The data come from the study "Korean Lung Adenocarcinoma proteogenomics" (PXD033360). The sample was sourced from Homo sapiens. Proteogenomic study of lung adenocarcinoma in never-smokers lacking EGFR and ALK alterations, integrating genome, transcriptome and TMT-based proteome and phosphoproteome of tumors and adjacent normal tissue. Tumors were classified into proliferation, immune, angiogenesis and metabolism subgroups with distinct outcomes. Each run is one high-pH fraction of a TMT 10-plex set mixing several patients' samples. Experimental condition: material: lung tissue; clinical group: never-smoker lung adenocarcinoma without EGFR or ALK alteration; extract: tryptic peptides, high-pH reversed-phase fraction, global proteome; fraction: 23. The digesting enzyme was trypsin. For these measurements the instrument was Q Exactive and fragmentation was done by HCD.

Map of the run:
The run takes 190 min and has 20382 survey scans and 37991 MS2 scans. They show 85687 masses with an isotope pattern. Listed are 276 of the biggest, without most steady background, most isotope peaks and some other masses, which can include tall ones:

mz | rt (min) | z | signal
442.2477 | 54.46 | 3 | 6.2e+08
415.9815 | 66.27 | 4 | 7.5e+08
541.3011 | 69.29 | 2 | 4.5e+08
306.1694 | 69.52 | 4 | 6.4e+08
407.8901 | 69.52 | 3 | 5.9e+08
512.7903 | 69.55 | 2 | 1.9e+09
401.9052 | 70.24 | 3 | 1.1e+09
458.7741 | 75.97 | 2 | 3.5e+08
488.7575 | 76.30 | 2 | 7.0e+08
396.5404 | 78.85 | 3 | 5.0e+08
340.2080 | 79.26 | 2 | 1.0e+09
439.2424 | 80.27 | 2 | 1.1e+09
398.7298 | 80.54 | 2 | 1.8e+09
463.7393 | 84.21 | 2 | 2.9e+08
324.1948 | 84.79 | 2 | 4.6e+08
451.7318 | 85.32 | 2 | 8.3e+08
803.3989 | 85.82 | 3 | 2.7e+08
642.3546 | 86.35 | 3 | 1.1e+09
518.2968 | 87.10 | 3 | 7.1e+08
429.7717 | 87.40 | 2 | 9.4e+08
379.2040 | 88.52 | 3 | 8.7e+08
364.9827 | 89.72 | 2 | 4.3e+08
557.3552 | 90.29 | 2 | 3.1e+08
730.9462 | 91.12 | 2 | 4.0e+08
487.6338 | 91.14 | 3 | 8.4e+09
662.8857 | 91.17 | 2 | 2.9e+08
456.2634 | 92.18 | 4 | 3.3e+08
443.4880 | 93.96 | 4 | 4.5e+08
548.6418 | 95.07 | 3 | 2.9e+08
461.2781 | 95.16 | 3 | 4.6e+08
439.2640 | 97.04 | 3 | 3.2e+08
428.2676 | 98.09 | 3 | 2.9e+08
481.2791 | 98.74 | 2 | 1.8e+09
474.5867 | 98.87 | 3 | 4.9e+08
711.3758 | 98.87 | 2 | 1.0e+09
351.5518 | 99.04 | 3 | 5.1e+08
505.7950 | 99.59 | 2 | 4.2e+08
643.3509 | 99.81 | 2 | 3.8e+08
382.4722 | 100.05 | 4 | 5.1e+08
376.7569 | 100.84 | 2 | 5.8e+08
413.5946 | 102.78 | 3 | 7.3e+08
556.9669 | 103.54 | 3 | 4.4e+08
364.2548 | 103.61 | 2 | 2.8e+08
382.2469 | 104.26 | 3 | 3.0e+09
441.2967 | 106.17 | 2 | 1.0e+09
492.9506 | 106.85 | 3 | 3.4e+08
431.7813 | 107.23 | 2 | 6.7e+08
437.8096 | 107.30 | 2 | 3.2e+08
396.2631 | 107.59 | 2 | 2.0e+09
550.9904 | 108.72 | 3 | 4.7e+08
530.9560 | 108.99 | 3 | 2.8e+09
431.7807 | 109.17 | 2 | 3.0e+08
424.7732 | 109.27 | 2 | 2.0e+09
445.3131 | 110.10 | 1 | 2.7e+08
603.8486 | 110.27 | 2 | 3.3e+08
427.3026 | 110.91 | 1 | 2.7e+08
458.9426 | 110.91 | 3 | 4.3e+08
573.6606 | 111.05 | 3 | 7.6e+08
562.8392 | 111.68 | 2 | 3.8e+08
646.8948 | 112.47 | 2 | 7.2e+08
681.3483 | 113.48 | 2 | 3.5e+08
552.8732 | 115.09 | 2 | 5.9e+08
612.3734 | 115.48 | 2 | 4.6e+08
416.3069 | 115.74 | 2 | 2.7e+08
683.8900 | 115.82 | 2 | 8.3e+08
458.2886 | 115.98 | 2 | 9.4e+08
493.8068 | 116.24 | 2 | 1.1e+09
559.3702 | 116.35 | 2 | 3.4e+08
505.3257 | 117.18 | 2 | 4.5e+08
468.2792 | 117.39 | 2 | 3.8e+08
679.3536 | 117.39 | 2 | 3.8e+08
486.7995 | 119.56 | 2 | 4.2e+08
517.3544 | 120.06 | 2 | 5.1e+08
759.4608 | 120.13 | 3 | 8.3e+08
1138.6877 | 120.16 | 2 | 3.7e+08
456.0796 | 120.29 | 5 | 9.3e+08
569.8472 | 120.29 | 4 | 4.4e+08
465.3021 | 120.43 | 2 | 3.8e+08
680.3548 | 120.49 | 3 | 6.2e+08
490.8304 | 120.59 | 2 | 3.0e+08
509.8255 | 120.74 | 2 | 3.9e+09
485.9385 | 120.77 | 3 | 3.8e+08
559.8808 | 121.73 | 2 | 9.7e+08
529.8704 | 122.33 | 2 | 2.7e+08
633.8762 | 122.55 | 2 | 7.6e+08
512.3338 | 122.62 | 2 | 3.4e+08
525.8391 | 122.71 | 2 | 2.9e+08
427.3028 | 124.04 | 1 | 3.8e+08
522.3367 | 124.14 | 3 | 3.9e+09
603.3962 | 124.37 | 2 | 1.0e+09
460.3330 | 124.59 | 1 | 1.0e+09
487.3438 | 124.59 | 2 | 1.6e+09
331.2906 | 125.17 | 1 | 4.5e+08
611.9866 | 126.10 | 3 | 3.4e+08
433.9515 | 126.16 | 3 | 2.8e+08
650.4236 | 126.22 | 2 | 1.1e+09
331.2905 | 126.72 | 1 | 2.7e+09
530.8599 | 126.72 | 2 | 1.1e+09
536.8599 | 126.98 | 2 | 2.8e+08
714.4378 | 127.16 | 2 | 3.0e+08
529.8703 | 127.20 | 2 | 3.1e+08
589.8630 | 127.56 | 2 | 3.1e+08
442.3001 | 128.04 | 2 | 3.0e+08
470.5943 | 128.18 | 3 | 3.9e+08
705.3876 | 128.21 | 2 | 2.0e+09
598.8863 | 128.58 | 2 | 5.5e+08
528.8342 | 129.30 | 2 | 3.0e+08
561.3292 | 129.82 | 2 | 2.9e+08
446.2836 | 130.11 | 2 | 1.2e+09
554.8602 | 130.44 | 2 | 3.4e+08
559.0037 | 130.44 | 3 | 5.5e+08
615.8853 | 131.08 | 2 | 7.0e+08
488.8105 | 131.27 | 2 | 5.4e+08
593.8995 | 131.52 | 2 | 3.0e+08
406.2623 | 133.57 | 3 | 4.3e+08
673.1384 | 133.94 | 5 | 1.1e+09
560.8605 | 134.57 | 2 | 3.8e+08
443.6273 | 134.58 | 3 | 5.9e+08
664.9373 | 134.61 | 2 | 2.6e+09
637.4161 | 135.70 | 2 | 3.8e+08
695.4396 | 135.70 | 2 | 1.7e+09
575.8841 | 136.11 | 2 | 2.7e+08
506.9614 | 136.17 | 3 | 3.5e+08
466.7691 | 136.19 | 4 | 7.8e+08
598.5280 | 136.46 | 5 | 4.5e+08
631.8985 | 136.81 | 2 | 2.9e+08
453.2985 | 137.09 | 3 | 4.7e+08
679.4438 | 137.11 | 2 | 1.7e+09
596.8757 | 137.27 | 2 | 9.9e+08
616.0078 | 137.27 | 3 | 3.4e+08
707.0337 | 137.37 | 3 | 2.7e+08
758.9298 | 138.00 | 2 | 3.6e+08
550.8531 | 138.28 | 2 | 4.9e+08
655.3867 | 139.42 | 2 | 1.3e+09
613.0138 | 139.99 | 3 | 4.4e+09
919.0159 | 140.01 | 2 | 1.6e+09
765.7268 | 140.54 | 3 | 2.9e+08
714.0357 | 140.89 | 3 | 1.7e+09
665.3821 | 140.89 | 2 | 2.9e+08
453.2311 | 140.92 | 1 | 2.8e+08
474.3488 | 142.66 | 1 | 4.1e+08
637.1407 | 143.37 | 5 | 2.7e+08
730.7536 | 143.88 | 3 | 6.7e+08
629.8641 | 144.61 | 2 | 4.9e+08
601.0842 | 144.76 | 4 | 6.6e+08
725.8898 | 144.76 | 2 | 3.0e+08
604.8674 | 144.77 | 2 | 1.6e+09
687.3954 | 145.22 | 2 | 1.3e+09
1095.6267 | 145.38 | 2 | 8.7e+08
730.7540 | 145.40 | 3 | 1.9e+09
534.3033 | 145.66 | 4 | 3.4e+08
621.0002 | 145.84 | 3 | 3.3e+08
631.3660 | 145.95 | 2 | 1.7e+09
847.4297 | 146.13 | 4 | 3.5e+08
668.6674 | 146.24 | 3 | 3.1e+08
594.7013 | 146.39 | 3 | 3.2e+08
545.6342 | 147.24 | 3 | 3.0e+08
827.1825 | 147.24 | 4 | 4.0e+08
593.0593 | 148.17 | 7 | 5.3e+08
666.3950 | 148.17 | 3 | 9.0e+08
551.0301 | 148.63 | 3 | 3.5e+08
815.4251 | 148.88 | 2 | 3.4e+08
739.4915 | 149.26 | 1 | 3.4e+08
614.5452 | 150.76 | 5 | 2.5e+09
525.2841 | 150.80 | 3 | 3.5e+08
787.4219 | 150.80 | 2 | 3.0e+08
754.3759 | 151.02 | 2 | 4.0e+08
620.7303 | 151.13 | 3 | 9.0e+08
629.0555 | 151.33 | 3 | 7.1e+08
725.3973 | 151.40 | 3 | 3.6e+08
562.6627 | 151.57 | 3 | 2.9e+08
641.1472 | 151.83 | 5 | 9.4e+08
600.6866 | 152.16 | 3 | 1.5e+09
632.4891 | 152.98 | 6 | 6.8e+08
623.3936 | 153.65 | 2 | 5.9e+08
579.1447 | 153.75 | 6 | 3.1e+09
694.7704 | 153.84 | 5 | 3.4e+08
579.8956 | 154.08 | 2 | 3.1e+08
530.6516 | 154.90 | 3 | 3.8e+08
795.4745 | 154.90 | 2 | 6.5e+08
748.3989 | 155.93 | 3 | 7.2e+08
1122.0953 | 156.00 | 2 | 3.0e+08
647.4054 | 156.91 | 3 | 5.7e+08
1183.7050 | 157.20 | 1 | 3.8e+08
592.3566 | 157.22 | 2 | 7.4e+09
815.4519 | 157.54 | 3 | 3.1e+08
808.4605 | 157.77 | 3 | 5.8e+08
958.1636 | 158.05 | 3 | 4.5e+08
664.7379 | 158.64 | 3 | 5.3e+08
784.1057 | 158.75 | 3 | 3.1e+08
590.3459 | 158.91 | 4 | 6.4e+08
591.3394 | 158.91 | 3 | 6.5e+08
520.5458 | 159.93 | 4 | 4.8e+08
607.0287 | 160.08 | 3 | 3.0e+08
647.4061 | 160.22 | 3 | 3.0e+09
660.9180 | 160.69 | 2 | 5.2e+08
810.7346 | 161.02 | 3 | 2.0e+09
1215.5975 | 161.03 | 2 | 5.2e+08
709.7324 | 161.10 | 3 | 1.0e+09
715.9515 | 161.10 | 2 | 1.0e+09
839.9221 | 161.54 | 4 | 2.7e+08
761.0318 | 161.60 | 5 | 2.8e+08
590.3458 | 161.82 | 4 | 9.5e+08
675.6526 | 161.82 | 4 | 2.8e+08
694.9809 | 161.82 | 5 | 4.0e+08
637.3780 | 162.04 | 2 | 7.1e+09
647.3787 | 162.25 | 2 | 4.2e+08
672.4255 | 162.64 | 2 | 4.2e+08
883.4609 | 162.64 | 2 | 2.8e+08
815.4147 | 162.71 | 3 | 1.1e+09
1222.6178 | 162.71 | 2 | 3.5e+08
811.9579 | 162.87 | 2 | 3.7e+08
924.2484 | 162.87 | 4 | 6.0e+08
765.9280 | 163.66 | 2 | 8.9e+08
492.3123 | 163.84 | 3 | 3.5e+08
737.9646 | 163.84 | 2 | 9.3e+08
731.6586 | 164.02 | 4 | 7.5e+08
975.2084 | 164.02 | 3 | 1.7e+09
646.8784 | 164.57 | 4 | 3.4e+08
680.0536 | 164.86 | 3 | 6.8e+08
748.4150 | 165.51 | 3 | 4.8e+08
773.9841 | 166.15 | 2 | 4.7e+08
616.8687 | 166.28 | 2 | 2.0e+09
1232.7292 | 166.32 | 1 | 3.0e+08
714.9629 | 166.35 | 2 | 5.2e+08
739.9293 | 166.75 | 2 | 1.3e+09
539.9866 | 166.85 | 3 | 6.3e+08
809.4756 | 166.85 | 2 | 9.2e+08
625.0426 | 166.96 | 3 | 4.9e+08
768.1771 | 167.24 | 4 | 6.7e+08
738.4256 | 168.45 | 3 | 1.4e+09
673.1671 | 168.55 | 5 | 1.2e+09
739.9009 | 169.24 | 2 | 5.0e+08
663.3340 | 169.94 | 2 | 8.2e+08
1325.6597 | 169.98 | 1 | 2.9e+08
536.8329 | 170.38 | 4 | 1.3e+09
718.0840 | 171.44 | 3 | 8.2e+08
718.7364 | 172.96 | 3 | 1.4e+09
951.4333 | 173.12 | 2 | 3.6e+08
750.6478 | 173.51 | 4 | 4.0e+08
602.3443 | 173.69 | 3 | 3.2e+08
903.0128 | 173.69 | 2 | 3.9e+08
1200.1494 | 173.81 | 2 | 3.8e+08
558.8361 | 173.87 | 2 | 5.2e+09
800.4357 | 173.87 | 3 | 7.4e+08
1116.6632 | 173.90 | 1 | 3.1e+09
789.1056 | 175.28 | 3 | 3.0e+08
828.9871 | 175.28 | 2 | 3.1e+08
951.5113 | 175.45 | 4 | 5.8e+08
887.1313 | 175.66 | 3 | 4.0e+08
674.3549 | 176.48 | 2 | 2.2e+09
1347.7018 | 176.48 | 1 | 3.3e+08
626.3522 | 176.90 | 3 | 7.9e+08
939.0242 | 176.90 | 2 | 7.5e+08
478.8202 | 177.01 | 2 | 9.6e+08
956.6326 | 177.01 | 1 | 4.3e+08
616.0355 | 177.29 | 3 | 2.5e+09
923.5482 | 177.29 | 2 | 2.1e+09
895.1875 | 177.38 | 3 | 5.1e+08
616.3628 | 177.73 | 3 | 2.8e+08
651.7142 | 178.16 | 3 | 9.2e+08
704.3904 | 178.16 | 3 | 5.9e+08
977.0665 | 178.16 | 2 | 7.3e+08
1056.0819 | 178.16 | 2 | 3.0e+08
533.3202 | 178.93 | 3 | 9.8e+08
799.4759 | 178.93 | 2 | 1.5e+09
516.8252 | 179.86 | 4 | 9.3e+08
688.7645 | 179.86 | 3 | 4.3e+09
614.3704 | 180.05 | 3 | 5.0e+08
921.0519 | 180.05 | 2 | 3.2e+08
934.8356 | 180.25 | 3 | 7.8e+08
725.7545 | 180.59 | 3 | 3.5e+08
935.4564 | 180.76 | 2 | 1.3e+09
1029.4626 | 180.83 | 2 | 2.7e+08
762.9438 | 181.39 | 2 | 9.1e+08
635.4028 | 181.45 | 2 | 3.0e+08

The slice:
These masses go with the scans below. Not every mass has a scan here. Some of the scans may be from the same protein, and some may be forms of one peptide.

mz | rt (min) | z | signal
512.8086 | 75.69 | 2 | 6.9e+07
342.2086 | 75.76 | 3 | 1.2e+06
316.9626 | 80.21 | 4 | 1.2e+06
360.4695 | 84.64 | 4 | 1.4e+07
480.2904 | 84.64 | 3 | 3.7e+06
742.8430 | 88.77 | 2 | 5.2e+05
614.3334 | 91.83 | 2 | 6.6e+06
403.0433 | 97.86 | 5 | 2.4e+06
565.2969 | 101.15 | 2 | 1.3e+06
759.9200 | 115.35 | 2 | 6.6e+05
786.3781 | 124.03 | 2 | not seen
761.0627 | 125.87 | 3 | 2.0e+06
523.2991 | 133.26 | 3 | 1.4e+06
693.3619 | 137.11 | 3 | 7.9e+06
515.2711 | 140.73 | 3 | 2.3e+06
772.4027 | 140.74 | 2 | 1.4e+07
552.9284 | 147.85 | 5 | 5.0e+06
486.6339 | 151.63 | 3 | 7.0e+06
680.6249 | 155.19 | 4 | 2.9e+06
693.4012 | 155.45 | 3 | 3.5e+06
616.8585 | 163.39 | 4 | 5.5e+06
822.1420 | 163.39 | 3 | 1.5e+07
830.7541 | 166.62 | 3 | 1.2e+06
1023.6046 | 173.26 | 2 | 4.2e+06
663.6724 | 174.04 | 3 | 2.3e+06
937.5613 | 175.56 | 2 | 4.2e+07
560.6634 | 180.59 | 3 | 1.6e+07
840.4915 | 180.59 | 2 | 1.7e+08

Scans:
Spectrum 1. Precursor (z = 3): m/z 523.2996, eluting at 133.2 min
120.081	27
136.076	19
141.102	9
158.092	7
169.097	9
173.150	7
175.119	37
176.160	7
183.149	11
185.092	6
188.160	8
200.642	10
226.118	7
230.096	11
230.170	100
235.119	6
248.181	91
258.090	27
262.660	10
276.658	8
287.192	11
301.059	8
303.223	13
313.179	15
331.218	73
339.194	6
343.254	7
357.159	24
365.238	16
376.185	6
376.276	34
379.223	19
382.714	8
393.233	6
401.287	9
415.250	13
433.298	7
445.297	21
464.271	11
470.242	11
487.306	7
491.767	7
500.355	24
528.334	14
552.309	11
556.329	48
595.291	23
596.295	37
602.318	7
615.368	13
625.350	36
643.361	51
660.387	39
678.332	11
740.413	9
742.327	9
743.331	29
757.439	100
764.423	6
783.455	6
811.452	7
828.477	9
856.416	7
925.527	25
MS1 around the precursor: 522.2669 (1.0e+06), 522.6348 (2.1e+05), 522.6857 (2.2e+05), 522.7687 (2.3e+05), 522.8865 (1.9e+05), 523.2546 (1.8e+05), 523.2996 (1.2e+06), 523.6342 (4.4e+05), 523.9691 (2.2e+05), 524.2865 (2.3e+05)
Matches:
1. (+229.16)-TPQSPAPC(+57.02)VLLR (0.99)
Fragment ions:
y1	175.119
y3	401.287
y4	500.355
y5	660.387
y6	757.439
y6++	379.223
y7	828.477
y8	925.527
b1	331.218
b3	556.329
b4	643.361
b5	740.413
b6	811.452
y1-NH3	158.092
b4-H2O	625.350
a1	303.223
a3	528.334
a4	615.368
a6	783.455
internal PA-CO	141.102
internal PA	169.097
internal SP	185.092
internal PQ	226.118
internal PC(+57.02)-CO	230.096
internal PC(+57.02)	258.090
internal PC(+57.02)V	357.159
internal PC(+57.02)VL	470.242
whole tag	230.170

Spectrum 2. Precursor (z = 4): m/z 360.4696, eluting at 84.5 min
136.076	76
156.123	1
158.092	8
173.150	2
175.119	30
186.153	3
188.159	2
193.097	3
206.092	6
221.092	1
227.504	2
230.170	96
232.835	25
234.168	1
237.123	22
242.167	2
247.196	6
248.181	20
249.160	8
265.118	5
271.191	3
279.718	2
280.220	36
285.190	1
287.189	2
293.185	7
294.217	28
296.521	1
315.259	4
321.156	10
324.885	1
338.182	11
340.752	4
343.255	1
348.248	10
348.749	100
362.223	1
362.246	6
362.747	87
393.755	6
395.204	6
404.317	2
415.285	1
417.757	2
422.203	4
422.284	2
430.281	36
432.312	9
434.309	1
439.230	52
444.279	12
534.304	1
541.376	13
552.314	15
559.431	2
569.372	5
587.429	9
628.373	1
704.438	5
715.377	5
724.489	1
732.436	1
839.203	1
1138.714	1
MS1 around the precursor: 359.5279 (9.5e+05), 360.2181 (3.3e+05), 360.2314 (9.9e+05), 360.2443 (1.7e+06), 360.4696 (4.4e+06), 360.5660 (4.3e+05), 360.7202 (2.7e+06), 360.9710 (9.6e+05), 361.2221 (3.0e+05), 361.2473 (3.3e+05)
Matches:
1. (+229.16)-K(+229.16)HYITYR (0.99)
Fragment ions:
y1	175.119
y2	338.182
y3	439.230
y4	552.314
y5	715.377
b1	587.429
b1++	294.217
b2	724.489
b2++	362.747
b2+++	242.167
b3++	444.279
b3+++	296.521
y1-NH3	158.092
y2-NH3	321.156
y3-NH3	422.203
y4-H2O	534.304
a1	559.431
internal TY-CO	237.123
internal TY	265.118
Imm-Y	136.076
whole tag	230.170

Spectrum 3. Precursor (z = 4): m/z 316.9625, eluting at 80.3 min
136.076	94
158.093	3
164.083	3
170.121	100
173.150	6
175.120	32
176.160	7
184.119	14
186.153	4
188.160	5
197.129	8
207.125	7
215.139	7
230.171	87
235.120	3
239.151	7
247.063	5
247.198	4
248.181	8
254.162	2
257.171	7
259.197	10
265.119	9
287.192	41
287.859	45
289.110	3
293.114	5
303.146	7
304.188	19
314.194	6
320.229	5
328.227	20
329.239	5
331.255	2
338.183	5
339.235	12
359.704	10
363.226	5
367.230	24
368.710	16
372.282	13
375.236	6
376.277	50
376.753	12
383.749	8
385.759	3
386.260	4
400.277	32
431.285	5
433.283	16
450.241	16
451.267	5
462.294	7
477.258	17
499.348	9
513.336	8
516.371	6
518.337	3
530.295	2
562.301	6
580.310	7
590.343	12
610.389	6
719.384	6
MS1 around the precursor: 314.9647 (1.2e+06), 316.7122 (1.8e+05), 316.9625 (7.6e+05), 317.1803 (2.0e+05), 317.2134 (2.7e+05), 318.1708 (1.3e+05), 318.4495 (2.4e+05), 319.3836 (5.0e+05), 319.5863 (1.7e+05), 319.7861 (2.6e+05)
Matches:
1. (+229.16)-GLVRPHK(+229.16) (0.99)
Fragment ions:
y1	376.277
y2	513.336
y2++	257.171
y3	610.389
y4++	383.749
y5++	433.283
b1	287.192
b2	400.277
b3	499.348
b4++	328.227
b5++	376.753
y4-NH3++	375.236
a1	259.197
a2	372.282
whole tag	230.171

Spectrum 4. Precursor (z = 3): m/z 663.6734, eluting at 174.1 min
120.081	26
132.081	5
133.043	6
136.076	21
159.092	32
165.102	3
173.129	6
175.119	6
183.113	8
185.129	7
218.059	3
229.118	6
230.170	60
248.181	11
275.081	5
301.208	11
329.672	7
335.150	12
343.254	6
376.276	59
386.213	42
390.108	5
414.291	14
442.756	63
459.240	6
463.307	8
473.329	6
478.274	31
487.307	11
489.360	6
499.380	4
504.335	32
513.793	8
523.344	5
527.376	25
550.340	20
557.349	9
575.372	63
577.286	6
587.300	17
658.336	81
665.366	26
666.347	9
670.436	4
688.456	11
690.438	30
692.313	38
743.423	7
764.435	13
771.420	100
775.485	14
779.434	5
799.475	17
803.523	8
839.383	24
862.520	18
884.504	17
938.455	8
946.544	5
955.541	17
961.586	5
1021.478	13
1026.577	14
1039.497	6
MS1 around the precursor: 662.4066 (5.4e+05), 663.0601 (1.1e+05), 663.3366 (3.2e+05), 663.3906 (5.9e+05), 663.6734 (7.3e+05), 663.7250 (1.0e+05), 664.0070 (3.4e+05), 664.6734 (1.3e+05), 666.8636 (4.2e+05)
Matches:
1. (+229.16)-SMEDFVTWVDSSK(+229.16) (0.99)
Fragment ions:
y1	376.276
y2	463.307
y3	550.340
y4	665.366
y5	764.435
b3	577.286
b4	692.313
b5	839.383
b6	938.455
b7	1039.497
b7-H2O	1021.478
Imm-F	120.081
Imm-W	159.092
whole tag	230.170
Likely co-fragmented peptide: (+229.16)-NDGAAILAAVSSIAQK(+229.16), 3+, precursor 663.06. Ions: b2 459.240, y2 504.335, y3 575.372, b4 587.300, b5 658.336, y4 688.456, b6 771.420, y5 775.485, y6 862.520, b7 884.504, b8 955.541, y7 961.586, b9 1026.577

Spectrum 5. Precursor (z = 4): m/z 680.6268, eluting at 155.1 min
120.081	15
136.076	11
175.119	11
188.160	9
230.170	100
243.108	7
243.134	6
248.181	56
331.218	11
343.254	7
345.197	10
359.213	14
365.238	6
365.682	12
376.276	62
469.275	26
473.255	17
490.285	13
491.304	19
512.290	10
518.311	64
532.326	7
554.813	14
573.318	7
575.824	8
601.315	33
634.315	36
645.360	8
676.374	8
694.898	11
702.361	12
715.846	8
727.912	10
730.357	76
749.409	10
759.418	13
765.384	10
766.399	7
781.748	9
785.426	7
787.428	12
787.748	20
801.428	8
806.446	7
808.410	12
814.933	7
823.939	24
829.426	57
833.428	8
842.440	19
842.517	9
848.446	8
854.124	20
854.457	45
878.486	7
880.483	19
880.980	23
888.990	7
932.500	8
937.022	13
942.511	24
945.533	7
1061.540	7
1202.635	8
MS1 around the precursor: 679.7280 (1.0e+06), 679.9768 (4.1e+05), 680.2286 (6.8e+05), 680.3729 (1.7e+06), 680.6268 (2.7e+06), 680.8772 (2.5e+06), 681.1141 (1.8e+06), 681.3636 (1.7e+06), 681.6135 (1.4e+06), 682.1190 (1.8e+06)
Matches:
1. (+229.16)-ENQEVILEEVRDFQLRDK(+229.16) selected as M+1 (0.99)
Fragment ions:
y1	376.276
y2	491.304
y6++	518.311
y7++	575.824
y9+++	469.275
y10+++	512.290
y12++	888.990
y13++	945.533
y16+++	749.409
y17+++	787.428
b1	359.213
b2	473.255
b3	601.315
b4	730.357
b5	829.426
b6	942.511
b12++	842.440
b17+++	781.748
y8-NH3++	645.360
y9-NH3++	694.898
y10-NH3++	759.418
y11-NH3++	823.939
y12-NH3++	880.483
y13-NH3++	937.022
b12-H2O++	833.428
a1	331.218
a3	573.318
a4	702.361
a5	801.428
internal NQ	243.108
internal LE	243.134
Imm-F	120.081
whole tag	230.170
y12-NH3++ isotope	880.980

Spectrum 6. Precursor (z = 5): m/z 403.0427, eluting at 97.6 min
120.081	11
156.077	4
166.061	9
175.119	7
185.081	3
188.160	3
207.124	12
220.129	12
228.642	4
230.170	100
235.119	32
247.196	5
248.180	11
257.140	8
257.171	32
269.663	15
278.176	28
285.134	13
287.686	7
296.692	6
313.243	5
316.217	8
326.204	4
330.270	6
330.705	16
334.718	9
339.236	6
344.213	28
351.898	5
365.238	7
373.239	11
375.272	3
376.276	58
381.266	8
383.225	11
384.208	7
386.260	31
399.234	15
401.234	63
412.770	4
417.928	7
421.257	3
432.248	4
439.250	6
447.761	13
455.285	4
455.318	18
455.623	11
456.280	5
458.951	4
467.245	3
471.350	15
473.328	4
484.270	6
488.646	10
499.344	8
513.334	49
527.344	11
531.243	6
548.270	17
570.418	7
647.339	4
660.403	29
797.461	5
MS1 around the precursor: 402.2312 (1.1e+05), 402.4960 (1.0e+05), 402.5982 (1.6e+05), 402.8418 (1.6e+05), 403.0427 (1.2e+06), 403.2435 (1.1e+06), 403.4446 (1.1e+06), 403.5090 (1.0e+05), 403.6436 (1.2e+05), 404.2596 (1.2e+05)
Matches:
1. (+229.16)-NGM(+15.99)VLK(+229.16)PHFHK(+229.16) (0.99)
Fragment ions:
y1	376.276
y2	513.334
y2++	257.171
y3	660.403
y3++	330.705
y4	797.461
y4++	399.234
y5++	447.761
y6+++	417.928
y7+++	455.623
y8+++	488.646
b1	344.213
b2	401.234
b3	548.270
b4	647.339
y5-NH3++	439.250
b2-H2O	383.225
b2-NH3	384.208
b3-CH4SO	484.270
b3-NH3	531.243
a1	316.217
a2	373.239
internal PH-CO	207.124
internal PH	235.119
internal HF-CO	257.140
internal HF	285.134
internal K(+229.16)P	455.318
internal LK(+229.16)	471.350
internal VLK(+229.16)	570.418
Imm-F	120.081
whole tag	230.170

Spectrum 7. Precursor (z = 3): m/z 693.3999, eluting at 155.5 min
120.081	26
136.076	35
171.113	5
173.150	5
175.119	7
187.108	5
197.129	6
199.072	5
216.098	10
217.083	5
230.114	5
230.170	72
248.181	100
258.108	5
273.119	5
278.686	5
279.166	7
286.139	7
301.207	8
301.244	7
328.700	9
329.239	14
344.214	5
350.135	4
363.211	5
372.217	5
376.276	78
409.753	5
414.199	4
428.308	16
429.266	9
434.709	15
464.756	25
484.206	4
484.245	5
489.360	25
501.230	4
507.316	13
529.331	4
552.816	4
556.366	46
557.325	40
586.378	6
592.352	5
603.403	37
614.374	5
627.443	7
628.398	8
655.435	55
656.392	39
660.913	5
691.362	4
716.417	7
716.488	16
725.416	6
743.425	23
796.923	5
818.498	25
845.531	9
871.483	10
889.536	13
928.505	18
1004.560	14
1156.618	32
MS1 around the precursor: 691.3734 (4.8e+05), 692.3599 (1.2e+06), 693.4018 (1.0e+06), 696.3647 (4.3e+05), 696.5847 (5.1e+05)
Matches:
1. (+229.16)-VVQVYADTQEINLK(+229.16) (0.99)
Fragment ions:
y1	376.276
y2	489.360
y3	603.403
y4	716.488
y5	845.531
b1	329.239
b2	428.308
b3	556.366
b4	655.435
b5	818.498
b6	889.536
b7	1004.560
y3-NH3	586.378
a1	301.244
a4	627.443
internal YAD	350.135
Imm-Y	136.076
whole tag	230.170

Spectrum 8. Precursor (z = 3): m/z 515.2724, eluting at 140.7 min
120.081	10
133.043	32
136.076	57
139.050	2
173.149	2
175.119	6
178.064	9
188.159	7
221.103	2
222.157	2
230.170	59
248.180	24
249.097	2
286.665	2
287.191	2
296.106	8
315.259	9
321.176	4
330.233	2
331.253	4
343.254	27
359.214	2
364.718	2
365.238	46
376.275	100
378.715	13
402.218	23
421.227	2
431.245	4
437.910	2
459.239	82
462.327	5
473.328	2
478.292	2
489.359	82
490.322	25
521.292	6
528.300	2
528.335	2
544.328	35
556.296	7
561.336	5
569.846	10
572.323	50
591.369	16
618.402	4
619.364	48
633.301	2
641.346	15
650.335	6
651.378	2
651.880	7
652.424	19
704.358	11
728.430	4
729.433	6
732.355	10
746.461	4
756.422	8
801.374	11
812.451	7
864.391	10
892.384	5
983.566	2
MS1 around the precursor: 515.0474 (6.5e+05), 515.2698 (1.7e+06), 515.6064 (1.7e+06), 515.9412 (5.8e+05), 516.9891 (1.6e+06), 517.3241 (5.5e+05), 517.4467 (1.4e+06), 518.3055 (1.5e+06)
Matches:
1. (+229.16)-GDGLC(+57.02)C(+57.02)YLK(+229.16) (0.99)
Fragment ions:
y1	376.275
y2	489.359
y3	652.424
y4	812.451
b1	287.191
b2	402.218
b3	459.239
b4	572.323
b5	732.355
b6	892.384
a3	431.245
a4	544.328
a5	704.358
a6	864.391
Imm-C(cam)	133.043
Imm-Y	136.076
whole tag	230.170

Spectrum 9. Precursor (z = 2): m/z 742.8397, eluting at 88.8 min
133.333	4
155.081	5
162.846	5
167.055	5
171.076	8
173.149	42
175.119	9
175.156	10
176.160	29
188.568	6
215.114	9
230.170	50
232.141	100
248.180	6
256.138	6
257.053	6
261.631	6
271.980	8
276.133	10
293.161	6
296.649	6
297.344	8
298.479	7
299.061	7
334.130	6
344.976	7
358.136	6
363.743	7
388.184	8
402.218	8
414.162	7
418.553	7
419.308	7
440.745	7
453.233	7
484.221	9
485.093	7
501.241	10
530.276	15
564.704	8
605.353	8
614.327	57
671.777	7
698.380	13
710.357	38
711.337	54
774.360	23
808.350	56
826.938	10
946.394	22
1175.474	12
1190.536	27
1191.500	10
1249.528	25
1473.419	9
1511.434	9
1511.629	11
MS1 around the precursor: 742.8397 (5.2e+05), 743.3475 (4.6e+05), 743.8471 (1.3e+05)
Matches: unidentified

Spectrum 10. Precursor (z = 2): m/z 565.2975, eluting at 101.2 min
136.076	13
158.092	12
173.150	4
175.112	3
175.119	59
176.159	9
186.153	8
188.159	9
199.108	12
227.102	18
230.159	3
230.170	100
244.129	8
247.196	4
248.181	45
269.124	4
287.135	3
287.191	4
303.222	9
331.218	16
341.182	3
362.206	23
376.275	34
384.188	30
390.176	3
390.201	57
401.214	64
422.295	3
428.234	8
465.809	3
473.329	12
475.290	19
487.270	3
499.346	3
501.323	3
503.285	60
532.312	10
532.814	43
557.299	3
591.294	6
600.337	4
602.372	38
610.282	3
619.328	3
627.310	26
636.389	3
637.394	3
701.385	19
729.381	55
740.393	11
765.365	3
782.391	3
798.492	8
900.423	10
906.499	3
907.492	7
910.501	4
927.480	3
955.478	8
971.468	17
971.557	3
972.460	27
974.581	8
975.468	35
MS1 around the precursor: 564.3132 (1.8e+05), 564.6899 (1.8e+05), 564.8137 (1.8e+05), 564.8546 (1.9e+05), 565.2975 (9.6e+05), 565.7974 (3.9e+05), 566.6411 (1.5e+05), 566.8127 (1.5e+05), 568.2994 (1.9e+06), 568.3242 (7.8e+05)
Matches:
1. (+229.16)-C(+57.02)LPEPER (0.95)
Fragment ions:
y1	175.119
y3	401.214
y5	627.310
y6	740.393
b1	390.201
b2	503.285
b3	600.337
b4	729.381
b6	955.478
y1-NH3	158.092
y2-NH3	287.135
y3-NH3	384.188
y5-NH3	610.282
a1	362.206
a2	475.290
a4	701.385
a6	927.480
internal PE-CO	199.108
internal PE	227.102
whole tag	230.170

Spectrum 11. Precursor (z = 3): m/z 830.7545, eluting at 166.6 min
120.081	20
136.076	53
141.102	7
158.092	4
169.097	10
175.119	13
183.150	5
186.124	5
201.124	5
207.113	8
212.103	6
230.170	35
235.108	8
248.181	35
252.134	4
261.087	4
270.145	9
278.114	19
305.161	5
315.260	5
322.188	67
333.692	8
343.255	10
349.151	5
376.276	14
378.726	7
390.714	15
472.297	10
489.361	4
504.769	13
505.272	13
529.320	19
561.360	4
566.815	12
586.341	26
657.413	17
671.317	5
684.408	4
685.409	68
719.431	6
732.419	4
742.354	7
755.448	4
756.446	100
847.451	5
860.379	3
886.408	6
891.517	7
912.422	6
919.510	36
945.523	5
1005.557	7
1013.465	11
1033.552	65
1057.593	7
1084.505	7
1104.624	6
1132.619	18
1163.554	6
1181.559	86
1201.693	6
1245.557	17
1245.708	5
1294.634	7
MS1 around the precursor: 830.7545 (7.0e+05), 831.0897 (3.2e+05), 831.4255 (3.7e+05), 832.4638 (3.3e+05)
Matches:
1. (+229.16)-LEGGVAYNVIPATM(+15.99)SASFDFR (0.99)
Fragment ions:
y1	175.119
y2	322.188
y5	671.317
y6	742.354
y11	1245.557
b1	343.255
b2	472.297
b3	529.320
b4	586.341
b5	685.409
b6	756.446
b7	919.510
b8	1033.552
b9	1132.619
b10	1245.708
y1-NH3	158.092
y2-NH3	305.161
y8-CH4SO	912.422
y9-CH4SO	1013.465
y10-CH4SO	1084.505
y11-CH4SO	1181.559
a1	315.260
a5	657.413
a7	891.517
a8	1005.557
a9	1104.624
internal PA-CO	141.102
internal PA	169.097
internal AY-CO	207.113
internal AY	235.108
internal PAT-H2O	252.134
internal PAT	270.145
internal YN	278.114
internal AYN	349.151
Imm-F	120.081
Imm-Y	136.076
whole tag	230.170

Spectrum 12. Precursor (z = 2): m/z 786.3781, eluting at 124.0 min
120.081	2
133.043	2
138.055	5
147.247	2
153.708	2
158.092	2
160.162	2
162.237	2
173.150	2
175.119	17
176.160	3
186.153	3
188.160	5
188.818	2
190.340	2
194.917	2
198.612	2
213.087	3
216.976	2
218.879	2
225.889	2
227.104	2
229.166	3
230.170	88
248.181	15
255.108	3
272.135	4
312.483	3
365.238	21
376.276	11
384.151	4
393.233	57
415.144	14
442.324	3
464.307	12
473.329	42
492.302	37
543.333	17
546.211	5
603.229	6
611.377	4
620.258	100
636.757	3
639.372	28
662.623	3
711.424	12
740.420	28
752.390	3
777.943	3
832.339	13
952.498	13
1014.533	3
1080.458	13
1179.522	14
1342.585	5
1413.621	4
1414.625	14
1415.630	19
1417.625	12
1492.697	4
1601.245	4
Matches:
1. (+229.16)-YVFTPDGNC(+57.02)NR (0.99)
Fragment ions:
y1	175.119
y5	620.258
y7	832.339
y9	1080.458
y10	1179.522
b1	393.233
b2	492.302
b3	639.372
b4	740.420
b6	952.498
y1-NH3	158.092
y2-NH3	272.135
y4-NH3	546.211
y5-NH3	603.229
a1	365.238
a2	464.307
a3	611.377
internal PD	213.087
internal PDGN	384.151
Imm-F	120.081
Imm-C(cam)	133.043
whole tag	230.170

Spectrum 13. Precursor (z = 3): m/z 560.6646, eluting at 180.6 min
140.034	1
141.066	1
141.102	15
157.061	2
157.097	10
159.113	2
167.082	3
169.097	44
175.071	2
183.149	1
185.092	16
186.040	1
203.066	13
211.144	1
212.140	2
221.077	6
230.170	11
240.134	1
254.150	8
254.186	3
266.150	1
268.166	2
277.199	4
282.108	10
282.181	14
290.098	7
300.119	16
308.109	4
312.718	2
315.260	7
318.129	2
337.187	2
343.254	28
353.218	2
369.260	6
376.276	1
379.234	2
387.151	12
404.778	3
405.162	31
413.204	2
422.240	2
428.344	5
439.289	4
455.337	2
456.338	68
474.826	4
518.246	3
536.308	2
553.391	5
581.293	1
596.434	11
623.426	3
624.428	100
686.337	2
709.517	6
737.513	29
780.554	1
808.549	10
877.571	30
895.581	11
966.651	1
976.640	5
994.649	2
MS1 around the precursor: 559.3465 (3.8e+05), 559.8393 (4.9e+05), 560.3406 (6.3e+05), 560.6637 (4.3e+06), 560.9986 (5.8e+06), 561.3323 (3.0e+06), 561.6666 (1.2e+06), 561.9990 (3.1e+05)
Matches:
1. (+229.16)-LLPALASVPALPSDS (0.99)
Fragment ions:
y2	221.077
y3	308.109
y4	405.162
y5	518.246
y7	686.337
b1	343.254
b2	456.338
b3	553.391
b4	624.428
b5	737.513
b6	808.549
b7	895.581
b8	994.649
y2-H2O	203.066
y3-H2O	290.098
y4-H2O	387.151
b7-H2O	877.571
b8-H2O	976.640
a1	315.260
a2	428.344
a4	596.434
a5	709.517
a6	780.554
a8	966.651
internal PA-CO	141.102
internal PS-CO	157.097
internal PS-H2O	167.082
internal PA	169.097
internal LP-CO	183.149
internal PS	185.092
internal LP	211.144
internal VPA	268.166
internal PSD-H2O	282.108
internal LPA	282.181
internal PSD	300.119
internal PALA	353.218
internal PALP	379.234
internal LPSD	413.204
internal PALPSD	581.293
whole tag	230.170

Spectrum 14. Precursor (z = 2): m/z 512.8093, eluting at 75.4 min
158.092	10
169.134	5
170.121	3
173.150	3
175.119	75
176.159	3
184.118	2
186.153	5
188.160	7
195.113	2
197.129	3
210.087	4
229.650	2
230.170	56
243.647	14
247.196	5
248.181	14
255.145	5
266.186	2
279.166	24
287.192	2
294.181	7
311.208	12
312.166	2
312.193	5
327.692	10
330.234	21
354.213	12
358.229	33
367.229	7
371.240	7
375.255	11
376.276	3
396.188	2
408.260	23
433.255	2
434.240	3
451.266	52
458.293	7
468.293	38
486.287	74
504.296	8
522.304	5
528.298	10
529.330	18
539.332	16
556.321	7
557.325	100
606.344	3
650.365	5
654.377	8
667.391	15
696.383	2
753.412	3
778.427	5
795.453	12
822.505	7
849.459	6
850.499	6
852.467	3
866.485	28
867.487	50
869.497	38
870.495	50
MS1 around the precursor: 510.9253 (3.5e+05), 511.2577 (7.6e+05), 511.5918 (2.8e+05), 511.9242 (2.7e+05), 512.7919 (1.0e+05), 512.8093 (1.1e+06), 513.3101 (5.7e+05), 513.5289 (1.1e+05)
Matches:
1. (+229.16)-QQAPPVR (0.98)
Fragment ions:
y1	175.119
y3	371.240
y4	468.293
y5	539.332
y6	667.391
b1	358.229
b2	486.287
b3	557.325
b4	654.377
b6	850.499
y1-NH3	158.092
y3-NH3	354.213
y4-NH3	451.266
y5-NH3	522.304
y6-NH3	650.365
a1	330.234
a2	458.293
a3	529.330
a6	822.505
precursor-NH3++	504.296
internal PV-CO	169.134
internal PP	195.113
internal PV	197.129
internal PPV	294.181
whole tag	230.170

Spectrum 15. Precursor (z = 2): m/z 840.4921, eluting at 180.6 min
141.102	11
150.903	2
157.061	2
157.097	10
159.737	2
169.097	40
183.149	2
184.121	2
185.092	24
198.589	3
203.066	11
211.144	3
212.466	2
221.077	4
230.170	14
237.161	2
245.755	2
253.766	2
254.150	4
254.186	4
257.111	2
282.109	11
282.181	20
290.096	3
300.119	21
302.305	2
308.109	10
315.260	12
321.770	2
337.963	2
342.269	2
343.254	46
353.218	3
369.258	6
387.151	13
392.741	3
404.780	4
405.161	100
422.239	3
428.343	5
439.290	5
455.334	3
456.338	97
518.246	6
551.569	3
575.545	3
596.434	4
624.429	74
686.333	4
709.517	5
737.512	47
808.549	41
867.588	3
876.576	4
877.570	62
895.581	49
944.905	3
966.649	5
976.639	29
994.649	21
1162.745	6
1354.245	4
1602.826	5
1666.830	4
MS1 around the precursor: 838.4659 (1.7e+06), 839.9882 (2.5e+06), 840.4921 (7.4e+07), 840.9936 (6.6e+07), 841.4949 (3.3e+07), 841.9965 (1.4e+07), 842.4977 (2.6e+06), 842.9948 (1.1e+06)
The same neutral mass as scan 13, at another charge and at about the same time. Shared peaks include that scan's b6, b7, b8, y2, y3, y4, y5 and y7.
Matches:
1. (+229.16)-LLPALASVPALPSDS (0.99)
Fragment ions:
y2	221.077
y3	308.109
y4	405.161
y5	518.246
y7	686.333
b1	343.254
b2	456.338
b4	624.429
b5	737.512
b6	808.549
b7	895.581
b8	994.649
b10	1162.745
y2-H2O	203.066
y3-H2O	290.096
y4-H2O	387.151
b7-H2O	877.570
b8-H2O	976.639
a1	315.260
a2	428.343
a4	596.434
a5	709.517
a7	867.588
a8	966.649
internal PA-CO	141.102
internal PS-CO	157.097
internal PA	169.097
internal LP-CO	183.149
internal PS	185.092
internal LP	211.144
internal PSD-H2O	282.109
internal LPA	282.181
internal PSD	300.119
internal PALA	353.218
whole tag	230.170

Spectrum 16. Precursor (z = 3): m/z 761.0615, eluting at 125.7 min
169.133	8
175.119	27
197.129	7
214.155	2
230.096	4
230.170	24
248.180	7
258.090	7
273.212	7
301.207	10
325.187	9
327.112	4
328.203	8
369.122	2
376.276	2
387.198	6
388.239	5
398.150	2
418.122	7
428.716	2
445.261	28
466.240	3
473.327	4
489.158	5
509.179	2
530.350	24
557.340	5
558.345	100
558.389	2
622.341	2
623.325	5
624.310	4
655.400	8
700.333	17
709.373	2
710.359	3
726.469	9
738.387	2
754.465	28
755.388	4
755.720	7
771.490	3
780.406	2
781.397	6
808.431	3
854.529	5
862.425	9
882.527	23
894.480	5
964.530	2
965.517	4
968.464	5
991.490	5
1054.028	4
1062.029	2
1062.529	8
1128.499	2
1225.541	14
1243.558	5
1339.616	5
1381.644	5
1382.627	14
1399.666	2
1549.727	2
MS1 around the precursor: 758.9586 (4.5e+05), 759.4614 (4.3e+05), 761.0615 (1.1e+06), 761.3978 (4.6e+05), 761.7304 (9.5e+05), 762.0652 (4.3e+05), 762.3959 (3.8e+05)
Matches:
1. (+229.16)-ASGLPVQPC(+57.02)C(+57.02)ALASPRPDR (0.99)
Fragment ions:
y1	175.119
y3	387.198
y12	1399.666
y12++	700.333
y15++	862.425
b1	301.207
b2	388.239
b3	445.261
b4	558.345
b5	655.400
b6	754.465
b7	882.527
b18++	1054.028
y5-H2O	622.341
y5-NH3	623.325
y6-H2O	709.373
y6-NH3	710.359
y7-H2O	780.406
y7-NH3	781.397
y8-NH3	894.480
y9-H2O	964.530
y9-NH3	965.517
y12-H2O	1381.644
y12-NH3	1382.627
a1	273.212
a4	530.350
a6	726.469
a7	854.529
precursor-NH3+++	755.388
internal PV-CO	169.133
internal PV	197.129
internal PC(+57.02)-CO	230.096
internal PC(+57.02)	258.090
internal PVQ	325.187
internal PC(+57.02)C(+57.02)	418.122
internal PRPD	466.240
internal PC(+57.02)C(+57.02)A	489.158
whole tag	230.170
precursor-NH3+++ isotope	755.720

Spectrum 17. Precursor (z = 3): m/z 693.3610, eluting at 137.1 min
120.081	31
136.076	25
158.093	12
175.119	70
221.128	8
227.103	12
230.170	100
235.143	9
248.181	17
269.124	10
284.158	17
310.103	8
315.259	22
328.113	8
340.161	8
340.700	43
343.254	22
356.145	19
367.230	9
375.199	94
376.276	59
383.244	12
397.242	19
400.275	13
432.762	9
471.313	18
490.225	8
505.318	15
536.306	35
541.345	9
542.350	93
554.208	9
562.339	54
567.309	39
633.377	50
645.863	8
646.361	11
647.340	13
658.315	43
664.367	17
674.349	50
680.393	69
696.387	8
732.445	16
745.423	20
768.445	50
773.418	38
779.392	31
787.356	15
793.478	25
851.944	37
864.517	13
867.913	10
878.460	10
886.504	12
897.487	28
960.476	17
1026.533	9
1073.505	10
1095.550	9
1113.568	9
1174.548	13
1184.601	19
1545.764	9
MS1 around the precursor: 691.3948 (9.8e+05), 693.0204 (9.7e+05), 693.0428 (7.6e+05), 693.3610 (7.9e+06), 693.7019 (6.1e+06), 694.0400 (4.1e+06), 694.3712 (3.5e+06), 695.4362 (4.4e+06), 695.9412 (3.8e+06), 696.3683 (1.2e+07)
Matches:
1. (+229.16)-LGC(+57.02)GGVLTFREPADAER selected as M+1 (0.99)
Fragment ions:
y1	175.119
y3	375.199
y4	490.225
y6	658.315
y7	787.356
y16++	867.913
b1	343.254
b2	400.275
b5	674.349
b6	773.418
b7	886.504
b10++	645.863
b14++	851.944
y1-NH3	158.093
y9-NH3	1073.505
y10-NH3	1174.548
b15-H2O++	878.460
a1	315.259
a6	745.423
Imm-F	120.081
whole tag	230.170
b10++ isotope	646.361

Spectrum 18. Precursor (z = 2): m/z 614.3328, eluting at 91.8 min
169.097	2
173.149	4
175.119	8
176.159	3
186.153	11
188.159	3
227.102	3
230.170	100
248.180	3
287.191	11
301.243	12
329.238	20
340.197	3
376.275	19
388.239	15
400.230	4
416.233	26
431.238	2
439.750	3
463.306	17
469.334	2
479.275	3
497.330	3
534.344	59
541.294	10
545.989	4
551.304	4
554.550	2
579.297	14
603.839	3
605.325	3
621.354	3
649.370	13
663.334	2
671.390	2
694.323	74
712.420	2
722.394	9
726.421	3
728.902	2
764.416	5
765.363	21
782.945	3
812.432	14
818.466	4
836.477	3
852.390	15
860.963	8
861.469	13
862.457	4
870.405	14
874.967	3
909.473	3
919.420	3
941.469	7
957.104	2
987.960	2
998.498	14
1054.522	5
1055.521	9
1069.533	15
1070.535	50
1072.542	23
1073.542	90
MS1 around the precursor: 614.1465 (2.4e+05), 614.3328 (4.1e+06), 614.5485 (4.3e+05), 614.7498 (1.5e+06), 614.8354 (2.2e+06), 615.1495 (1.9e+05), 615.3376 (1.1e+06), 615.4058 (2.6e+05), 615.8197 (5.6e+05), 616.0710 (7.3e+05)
Matches:
1. (+229.16)-GEYDASK(+229.16) (0.99)
Fragment ions:
y1	376.275
y2	463.306
y3	534.344
y4	649.370
y5	812.432
y6	941.469
b1	287.191
b2	416.233
b3	579.297
b4	694.323
b5	765.363
b6	852.390
a2	388.239
a3	551.304
precursor-H2O++	605.325
whole tag	230.170

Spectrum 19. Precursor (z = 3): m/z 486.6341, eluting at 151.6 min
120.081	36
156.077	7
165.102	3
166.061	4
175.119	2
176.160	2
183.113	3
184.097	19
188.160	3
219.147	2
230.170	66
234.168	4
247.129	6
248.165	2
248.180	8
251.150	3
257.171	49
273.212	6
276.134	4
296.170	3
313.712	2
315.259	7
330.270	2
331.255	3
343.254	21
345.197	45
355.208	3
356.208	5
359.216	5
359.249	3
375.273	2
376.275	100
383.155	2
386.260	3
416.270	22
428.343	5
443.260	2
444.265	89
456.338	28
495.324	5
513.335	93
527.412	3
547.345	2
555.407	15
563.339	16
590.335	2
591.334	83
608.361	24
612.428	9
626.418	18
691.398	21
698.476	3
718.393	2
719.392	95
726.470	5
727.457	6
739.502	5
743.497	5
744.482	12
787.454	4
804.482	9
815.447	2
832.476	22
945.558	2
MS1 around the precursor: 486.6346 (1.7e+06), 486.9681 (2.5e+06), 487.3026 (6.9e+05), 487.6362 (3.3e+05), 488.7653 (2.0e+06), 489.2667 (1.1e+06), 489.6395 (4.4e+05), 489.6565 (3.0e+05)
Matches:
1. (+229.16)-DVFQLIHK(+229.16) (0.99)
Fragment ions:
y1	376.275
y2	513.335
y2++	257.171
y3	626.418
y3++	313.712
y4	739.502
b1	345.197
b2	444.265
b3	591.334
b4	719.392
b5	832.476
b6	945.558
y1-NH3	359.249
y2-H2O	495.324
b5-NH3	815.447
a2	416.270
a3	563.339
a4	691.398
a5	804.482
internal IH	251.150
internal FQ	276.134
Imm-F	120.081
whole tag	230.170

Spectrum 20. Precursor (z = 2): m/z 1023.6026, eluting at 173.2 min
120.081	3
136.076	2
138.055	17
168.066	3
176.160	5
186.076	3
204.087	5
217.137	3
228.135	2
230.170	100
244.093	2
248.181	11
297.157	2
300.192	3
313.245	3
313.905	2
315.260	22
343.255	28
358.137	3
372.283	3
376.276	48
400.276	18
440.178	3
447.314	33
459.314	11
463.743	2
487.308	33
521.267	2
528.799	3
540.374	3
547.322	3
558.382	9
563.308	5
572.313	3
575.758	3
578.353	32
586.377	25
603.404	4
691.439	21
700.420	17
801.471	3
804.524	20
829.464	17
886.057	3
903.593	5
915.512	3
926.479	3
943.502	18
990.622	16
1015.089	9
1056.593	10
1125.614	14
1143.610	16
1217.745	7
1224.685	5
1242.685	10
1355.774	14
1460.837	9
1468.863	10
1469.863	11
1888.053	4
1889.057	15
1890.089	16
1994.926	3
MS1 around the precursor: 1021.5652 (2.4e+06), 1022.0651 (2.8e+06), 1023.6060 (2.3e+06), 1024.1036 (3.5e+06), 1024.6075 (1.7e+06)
Matches:
1. (+229.16)-LGSVNENLSVLLMAK(+229.16) (0.99)
Fragment ions:
y1	376.276
y2	447.314
y3	578.353
y4	691.439
y5	804.524
y6	903.593
y7	990.622
y9	1217.745
y11	1460.837
b1	343.255
b2	400.276
b3	487.308
b4	586.377
b5	700.420
b6	829.464
b7	943.502
b8	1056.593
b10	1242.685
b11	1355.774
b12	1468.863
b7-NH3	926.479
b9-H2O	1125.614
b10-H2O	1224.685
a1	315.260
a2	372.283
a3	459.314
a4	558.382
a6	801.471
a7	915.512
precursor-NH3++	1015.089
internal NL	228.135
internal NE	244.093
internal LSV	300.192
internal NEN	358.137
whole tag	230.170
b12 isotope	1469.863

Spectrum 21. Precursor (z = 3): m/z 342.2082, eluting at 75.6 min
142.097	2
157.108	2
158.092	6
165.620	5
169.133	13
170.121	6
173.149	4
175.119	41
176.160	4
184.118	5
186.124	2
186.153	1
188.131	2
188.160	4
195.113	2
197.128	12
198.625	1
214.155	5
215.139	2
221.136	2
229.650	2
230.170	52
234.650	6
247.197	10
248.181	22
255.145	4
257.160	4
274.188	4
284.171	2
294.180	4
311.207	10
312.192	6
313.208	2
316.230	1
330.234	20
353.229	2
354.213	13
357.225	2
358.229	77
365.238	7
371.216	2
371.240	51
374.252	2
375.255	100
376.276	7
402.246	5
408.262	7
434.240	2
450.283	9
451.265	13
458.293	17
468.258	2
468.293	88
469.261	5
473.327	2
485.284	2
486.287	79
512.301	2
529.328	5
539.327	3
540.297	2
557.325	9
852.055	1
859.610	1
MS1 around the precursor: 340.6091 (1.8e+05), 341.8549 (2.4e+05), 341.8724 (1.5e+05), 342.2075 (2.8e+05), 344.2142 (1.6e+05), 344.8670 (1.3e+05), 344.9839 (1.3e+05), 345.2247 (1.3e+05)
Same neutral mass as scan 14, in a different charge state and at about the same time. The peaks in common include that scan's b1, b2, b3, y1, y3, y4 and y5.
Matches:
1. (+229.16)-QQAPPVR (0.99)
Fragment ions:
y1	175.119
y2	274.188
y3	371.240
y3++	186.124
y4	468.293
y4++	234.650
y5	539.327
b1	358.229
b2	486.287
b3	557.325
y1-H2O	157.108
y1-NH3	158.092
y2-NH3	257.160
y3-H2O	353.229
y3-NH3	354.213
y4-H2O	450.283
y4-NH3	451.265
b2-NH3	469.261
b3-NH3	540.297
a1	330.234
a2	458.293
a3	529.328
internal PV-CO	169.133
internal PP	195.113
internal PV	197.128
internal PPV	294.180
whole tag	230.170

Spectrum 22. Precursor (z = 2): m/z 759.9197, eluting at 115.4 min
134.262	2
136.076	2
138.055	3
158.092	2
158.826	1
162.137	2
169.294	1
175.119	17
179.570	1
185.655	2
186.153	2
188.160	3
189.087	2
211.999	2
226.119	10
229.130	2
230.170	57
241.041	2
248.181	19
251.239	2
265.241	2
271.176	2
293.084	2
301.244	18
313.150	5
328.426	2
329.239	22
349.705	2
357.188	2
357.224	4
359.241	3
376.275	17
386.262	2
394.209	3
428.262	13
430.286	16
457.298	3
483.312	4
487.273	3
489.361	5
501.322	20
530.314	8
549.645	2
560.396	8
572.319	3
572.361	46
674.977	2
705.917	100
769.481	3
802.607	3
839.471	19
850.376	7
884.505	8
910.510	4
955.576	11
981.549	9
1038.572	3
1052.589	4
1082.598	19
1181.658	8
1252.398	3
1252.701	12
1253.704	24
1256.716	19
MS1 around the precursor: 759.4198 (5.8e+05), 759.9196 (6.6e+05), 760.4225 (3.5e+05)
Matches: unidentified

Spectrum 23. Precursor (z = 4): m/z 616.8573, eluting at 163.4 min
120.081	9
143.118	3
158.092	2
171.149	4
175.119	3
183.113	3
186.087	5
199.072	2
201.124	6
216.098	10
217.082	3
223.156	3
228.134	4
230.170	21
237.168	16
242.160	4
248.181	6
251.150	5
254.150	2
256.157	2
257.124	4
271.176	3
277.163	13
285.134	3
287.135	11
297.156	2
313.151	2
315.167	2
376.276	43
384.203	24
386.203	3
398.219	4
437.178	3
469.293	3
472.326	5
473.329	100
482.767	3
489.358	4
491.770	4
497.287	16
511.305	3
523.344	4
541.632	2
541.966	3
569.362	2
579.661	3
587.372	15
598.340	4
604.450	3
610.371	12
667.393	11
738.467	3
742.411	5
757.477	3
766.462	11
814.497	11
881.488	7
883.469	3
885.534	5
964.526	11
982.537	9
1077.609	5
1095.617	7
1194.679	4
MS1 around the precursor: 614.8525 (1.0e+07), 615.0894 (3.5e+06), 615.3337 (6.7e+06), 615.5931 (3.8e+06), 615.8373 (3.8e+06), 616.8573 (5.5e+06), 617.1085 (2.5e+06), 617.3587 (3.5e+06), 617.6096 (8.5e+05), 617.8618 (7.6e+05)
Matches:
1. VFHLLGVDTLVVTNAAGGLNPK(+229.16) (0.99)
Fragment ions:
y1	376.276
y2	473.329
y2++	237.168
y3	587.372
y5	757.477
y6	814.497
y7	885.534
b3	384.203
b4	497.287
b5	610.371
b6	667.393
b7	766.462
b8	881.488
b9	982.537
b9++	491.770
b10	1095.617
b11	1194.679
y3-H2O	569.362
b9-H2O	964.526
b9-H2O++	482.767
b10-H2O	1077.609
a4	469.293
a7	738.467
internal NA-CO	158.092
internal VT-H2O	183.113
internal NA	186.087
internal DT-H2O	199.072
internal VT	201.124
internal TN	216.098
internal DT	217.082
internal HL-CO	223.156
internal LN	228.134
internal HL	251.150
internal NAA	257.124
internal FH	285.134
internal TNA	287.135
internal VTN-H2O	297.156
internal VTN	315.167
internal VTNA	386.203
internal FHL	398.219
internal FHLL	511.305
Imm-F	120.081
whole tag	230.170

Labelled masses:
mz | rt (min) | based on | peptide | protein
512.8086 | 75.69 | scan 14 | (+229.16)-QQAPPVR | DPYSL2
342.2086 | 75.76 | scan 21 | (+229.16)-QQAPPVR | DPYSL2
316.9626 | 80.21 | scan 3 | (+229.16)-GLVRPHK(+229.16) | DDX56
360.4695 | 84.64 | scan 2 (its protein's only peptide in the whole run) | (+229.16)-K(+229.16)HYITYR | MMP12 (rests on one peptide)
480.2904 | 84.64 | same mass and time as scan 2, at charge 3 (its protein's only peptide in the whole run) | (+229.16)-K(+229.16)HYITYR | MMP12 (rests on one peptide)
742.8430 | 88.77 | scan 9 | not assigned | -
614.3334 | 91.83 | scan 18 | (+229.16)-GEYDASK(+229.16) | HTATSF1
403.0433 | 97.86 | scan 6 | (+229.16)-NGM(+15.99)VLK(+229.16)PHFHK(+229.16) | RPL13
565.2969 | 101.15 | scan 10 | (+229.16)-C(+57.02)LPEPER | TRIM33
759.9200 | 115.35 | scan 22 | not assigned | -
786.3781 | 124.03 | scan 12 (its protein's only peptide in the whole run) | (+229.16)-YVFTPDGNC(+57.02)NR | WDR45 (rests on one peptide)
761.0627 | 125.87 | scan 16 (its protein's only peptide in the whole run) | (+229.16)-ASGLPVQPC(+57.02)C(+57.02)ALASPRPDR | PARP10 (rests on one peptide)
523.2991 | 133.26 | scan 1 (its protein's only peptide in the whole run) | (+229.16)-TPQSPAPC(+57.02)VLLR | FHOD1 (rests on one peptide)
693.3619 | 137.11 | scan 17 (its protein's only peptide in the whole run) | (+229.16)-LGC(+57.02)GGVLTFREPADAER selected as M+1 | PARP10 (rests on one peptide)
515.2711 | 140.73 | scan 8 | (+229.16)-GDGLC(+57.02)C(+57.02)YLK(+229.16) | HTATSF1
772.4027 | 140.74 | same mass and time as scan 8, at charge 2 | (+229.16)-GDGLC(+57.02)C(+57.02)YLK(+229.16) | HTATSF1
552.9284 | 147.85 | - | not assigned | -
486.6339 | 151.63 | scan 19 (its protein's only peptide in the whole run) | (+229.16)-DVFQLIHK(+229.16) | VPS41 (rests on one peptide)
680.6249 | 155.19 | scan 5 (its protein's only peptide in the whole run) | (+229.16)-ENQEVILEEVRDFQLRDK(+229.16) selected as M+1 | SORL1 (rests on one peptide)
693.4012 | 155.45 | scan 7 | (+229.16)-VVQVYADTQEINLK(+229.16) | TRIM33
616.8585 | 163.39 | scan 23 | VFHLLGVDTLVVTNAAGGLNPK(+229.16) | PNP
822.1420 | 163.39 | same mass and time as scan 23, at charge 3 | VFHLLGVDTLVVTNAAGGLNPK(+229.16) | PNP
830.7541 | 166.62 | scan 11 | (+229.16)-LEGGVAYNVIPATM(+15.99)SASFDFR | ACY1
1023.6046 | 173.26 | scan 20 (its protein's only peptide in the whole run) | (+229.16)-LGSVNENLSVLLMAK(+229.16) | ENOSF1 (rests on one peptide)
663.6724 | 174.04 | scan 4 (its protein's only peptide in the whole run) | (+229.16)-SMEDFVTWVDSSK(+229.16) | IMP3 (rests on one peptide)
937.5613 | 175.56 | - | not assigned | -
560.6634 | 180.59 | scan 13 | (+229.16)-LLPALASVPALPSDS | ACY1
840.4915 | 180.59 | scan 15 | (+229.16)-LLPALASVPALPSDS | ACY1

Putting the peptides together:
- Scans 7 and 10: 2 peptides of E3 ubiquitin-protein ligase TRIM33 (TRIM33, Q9UPN9). These scans cover residues 153-159 and 1044-1057 of its 1127 residues.
- Scans 8 and 18: 2 peptides of 17S U2 SnRNP complex component HTATSF1 (HTATSF1, O43719). These scans cover residues 182-190 and 222-228 of its 755 residues.
- Scans 11, 13 and 15: 2 peptides of Aminoacylase-1 (ACY1, Q03154). These scans cover residues 256-276 and 394-408 of its 408 residues.
- Scans 16 and 17: 2 peptides of Protein mono-ADP-ribosyltransferase PARP10 (PARP10, Q53GL7). These scans cover residues 48-64 and 115-133 of its 1025 residues.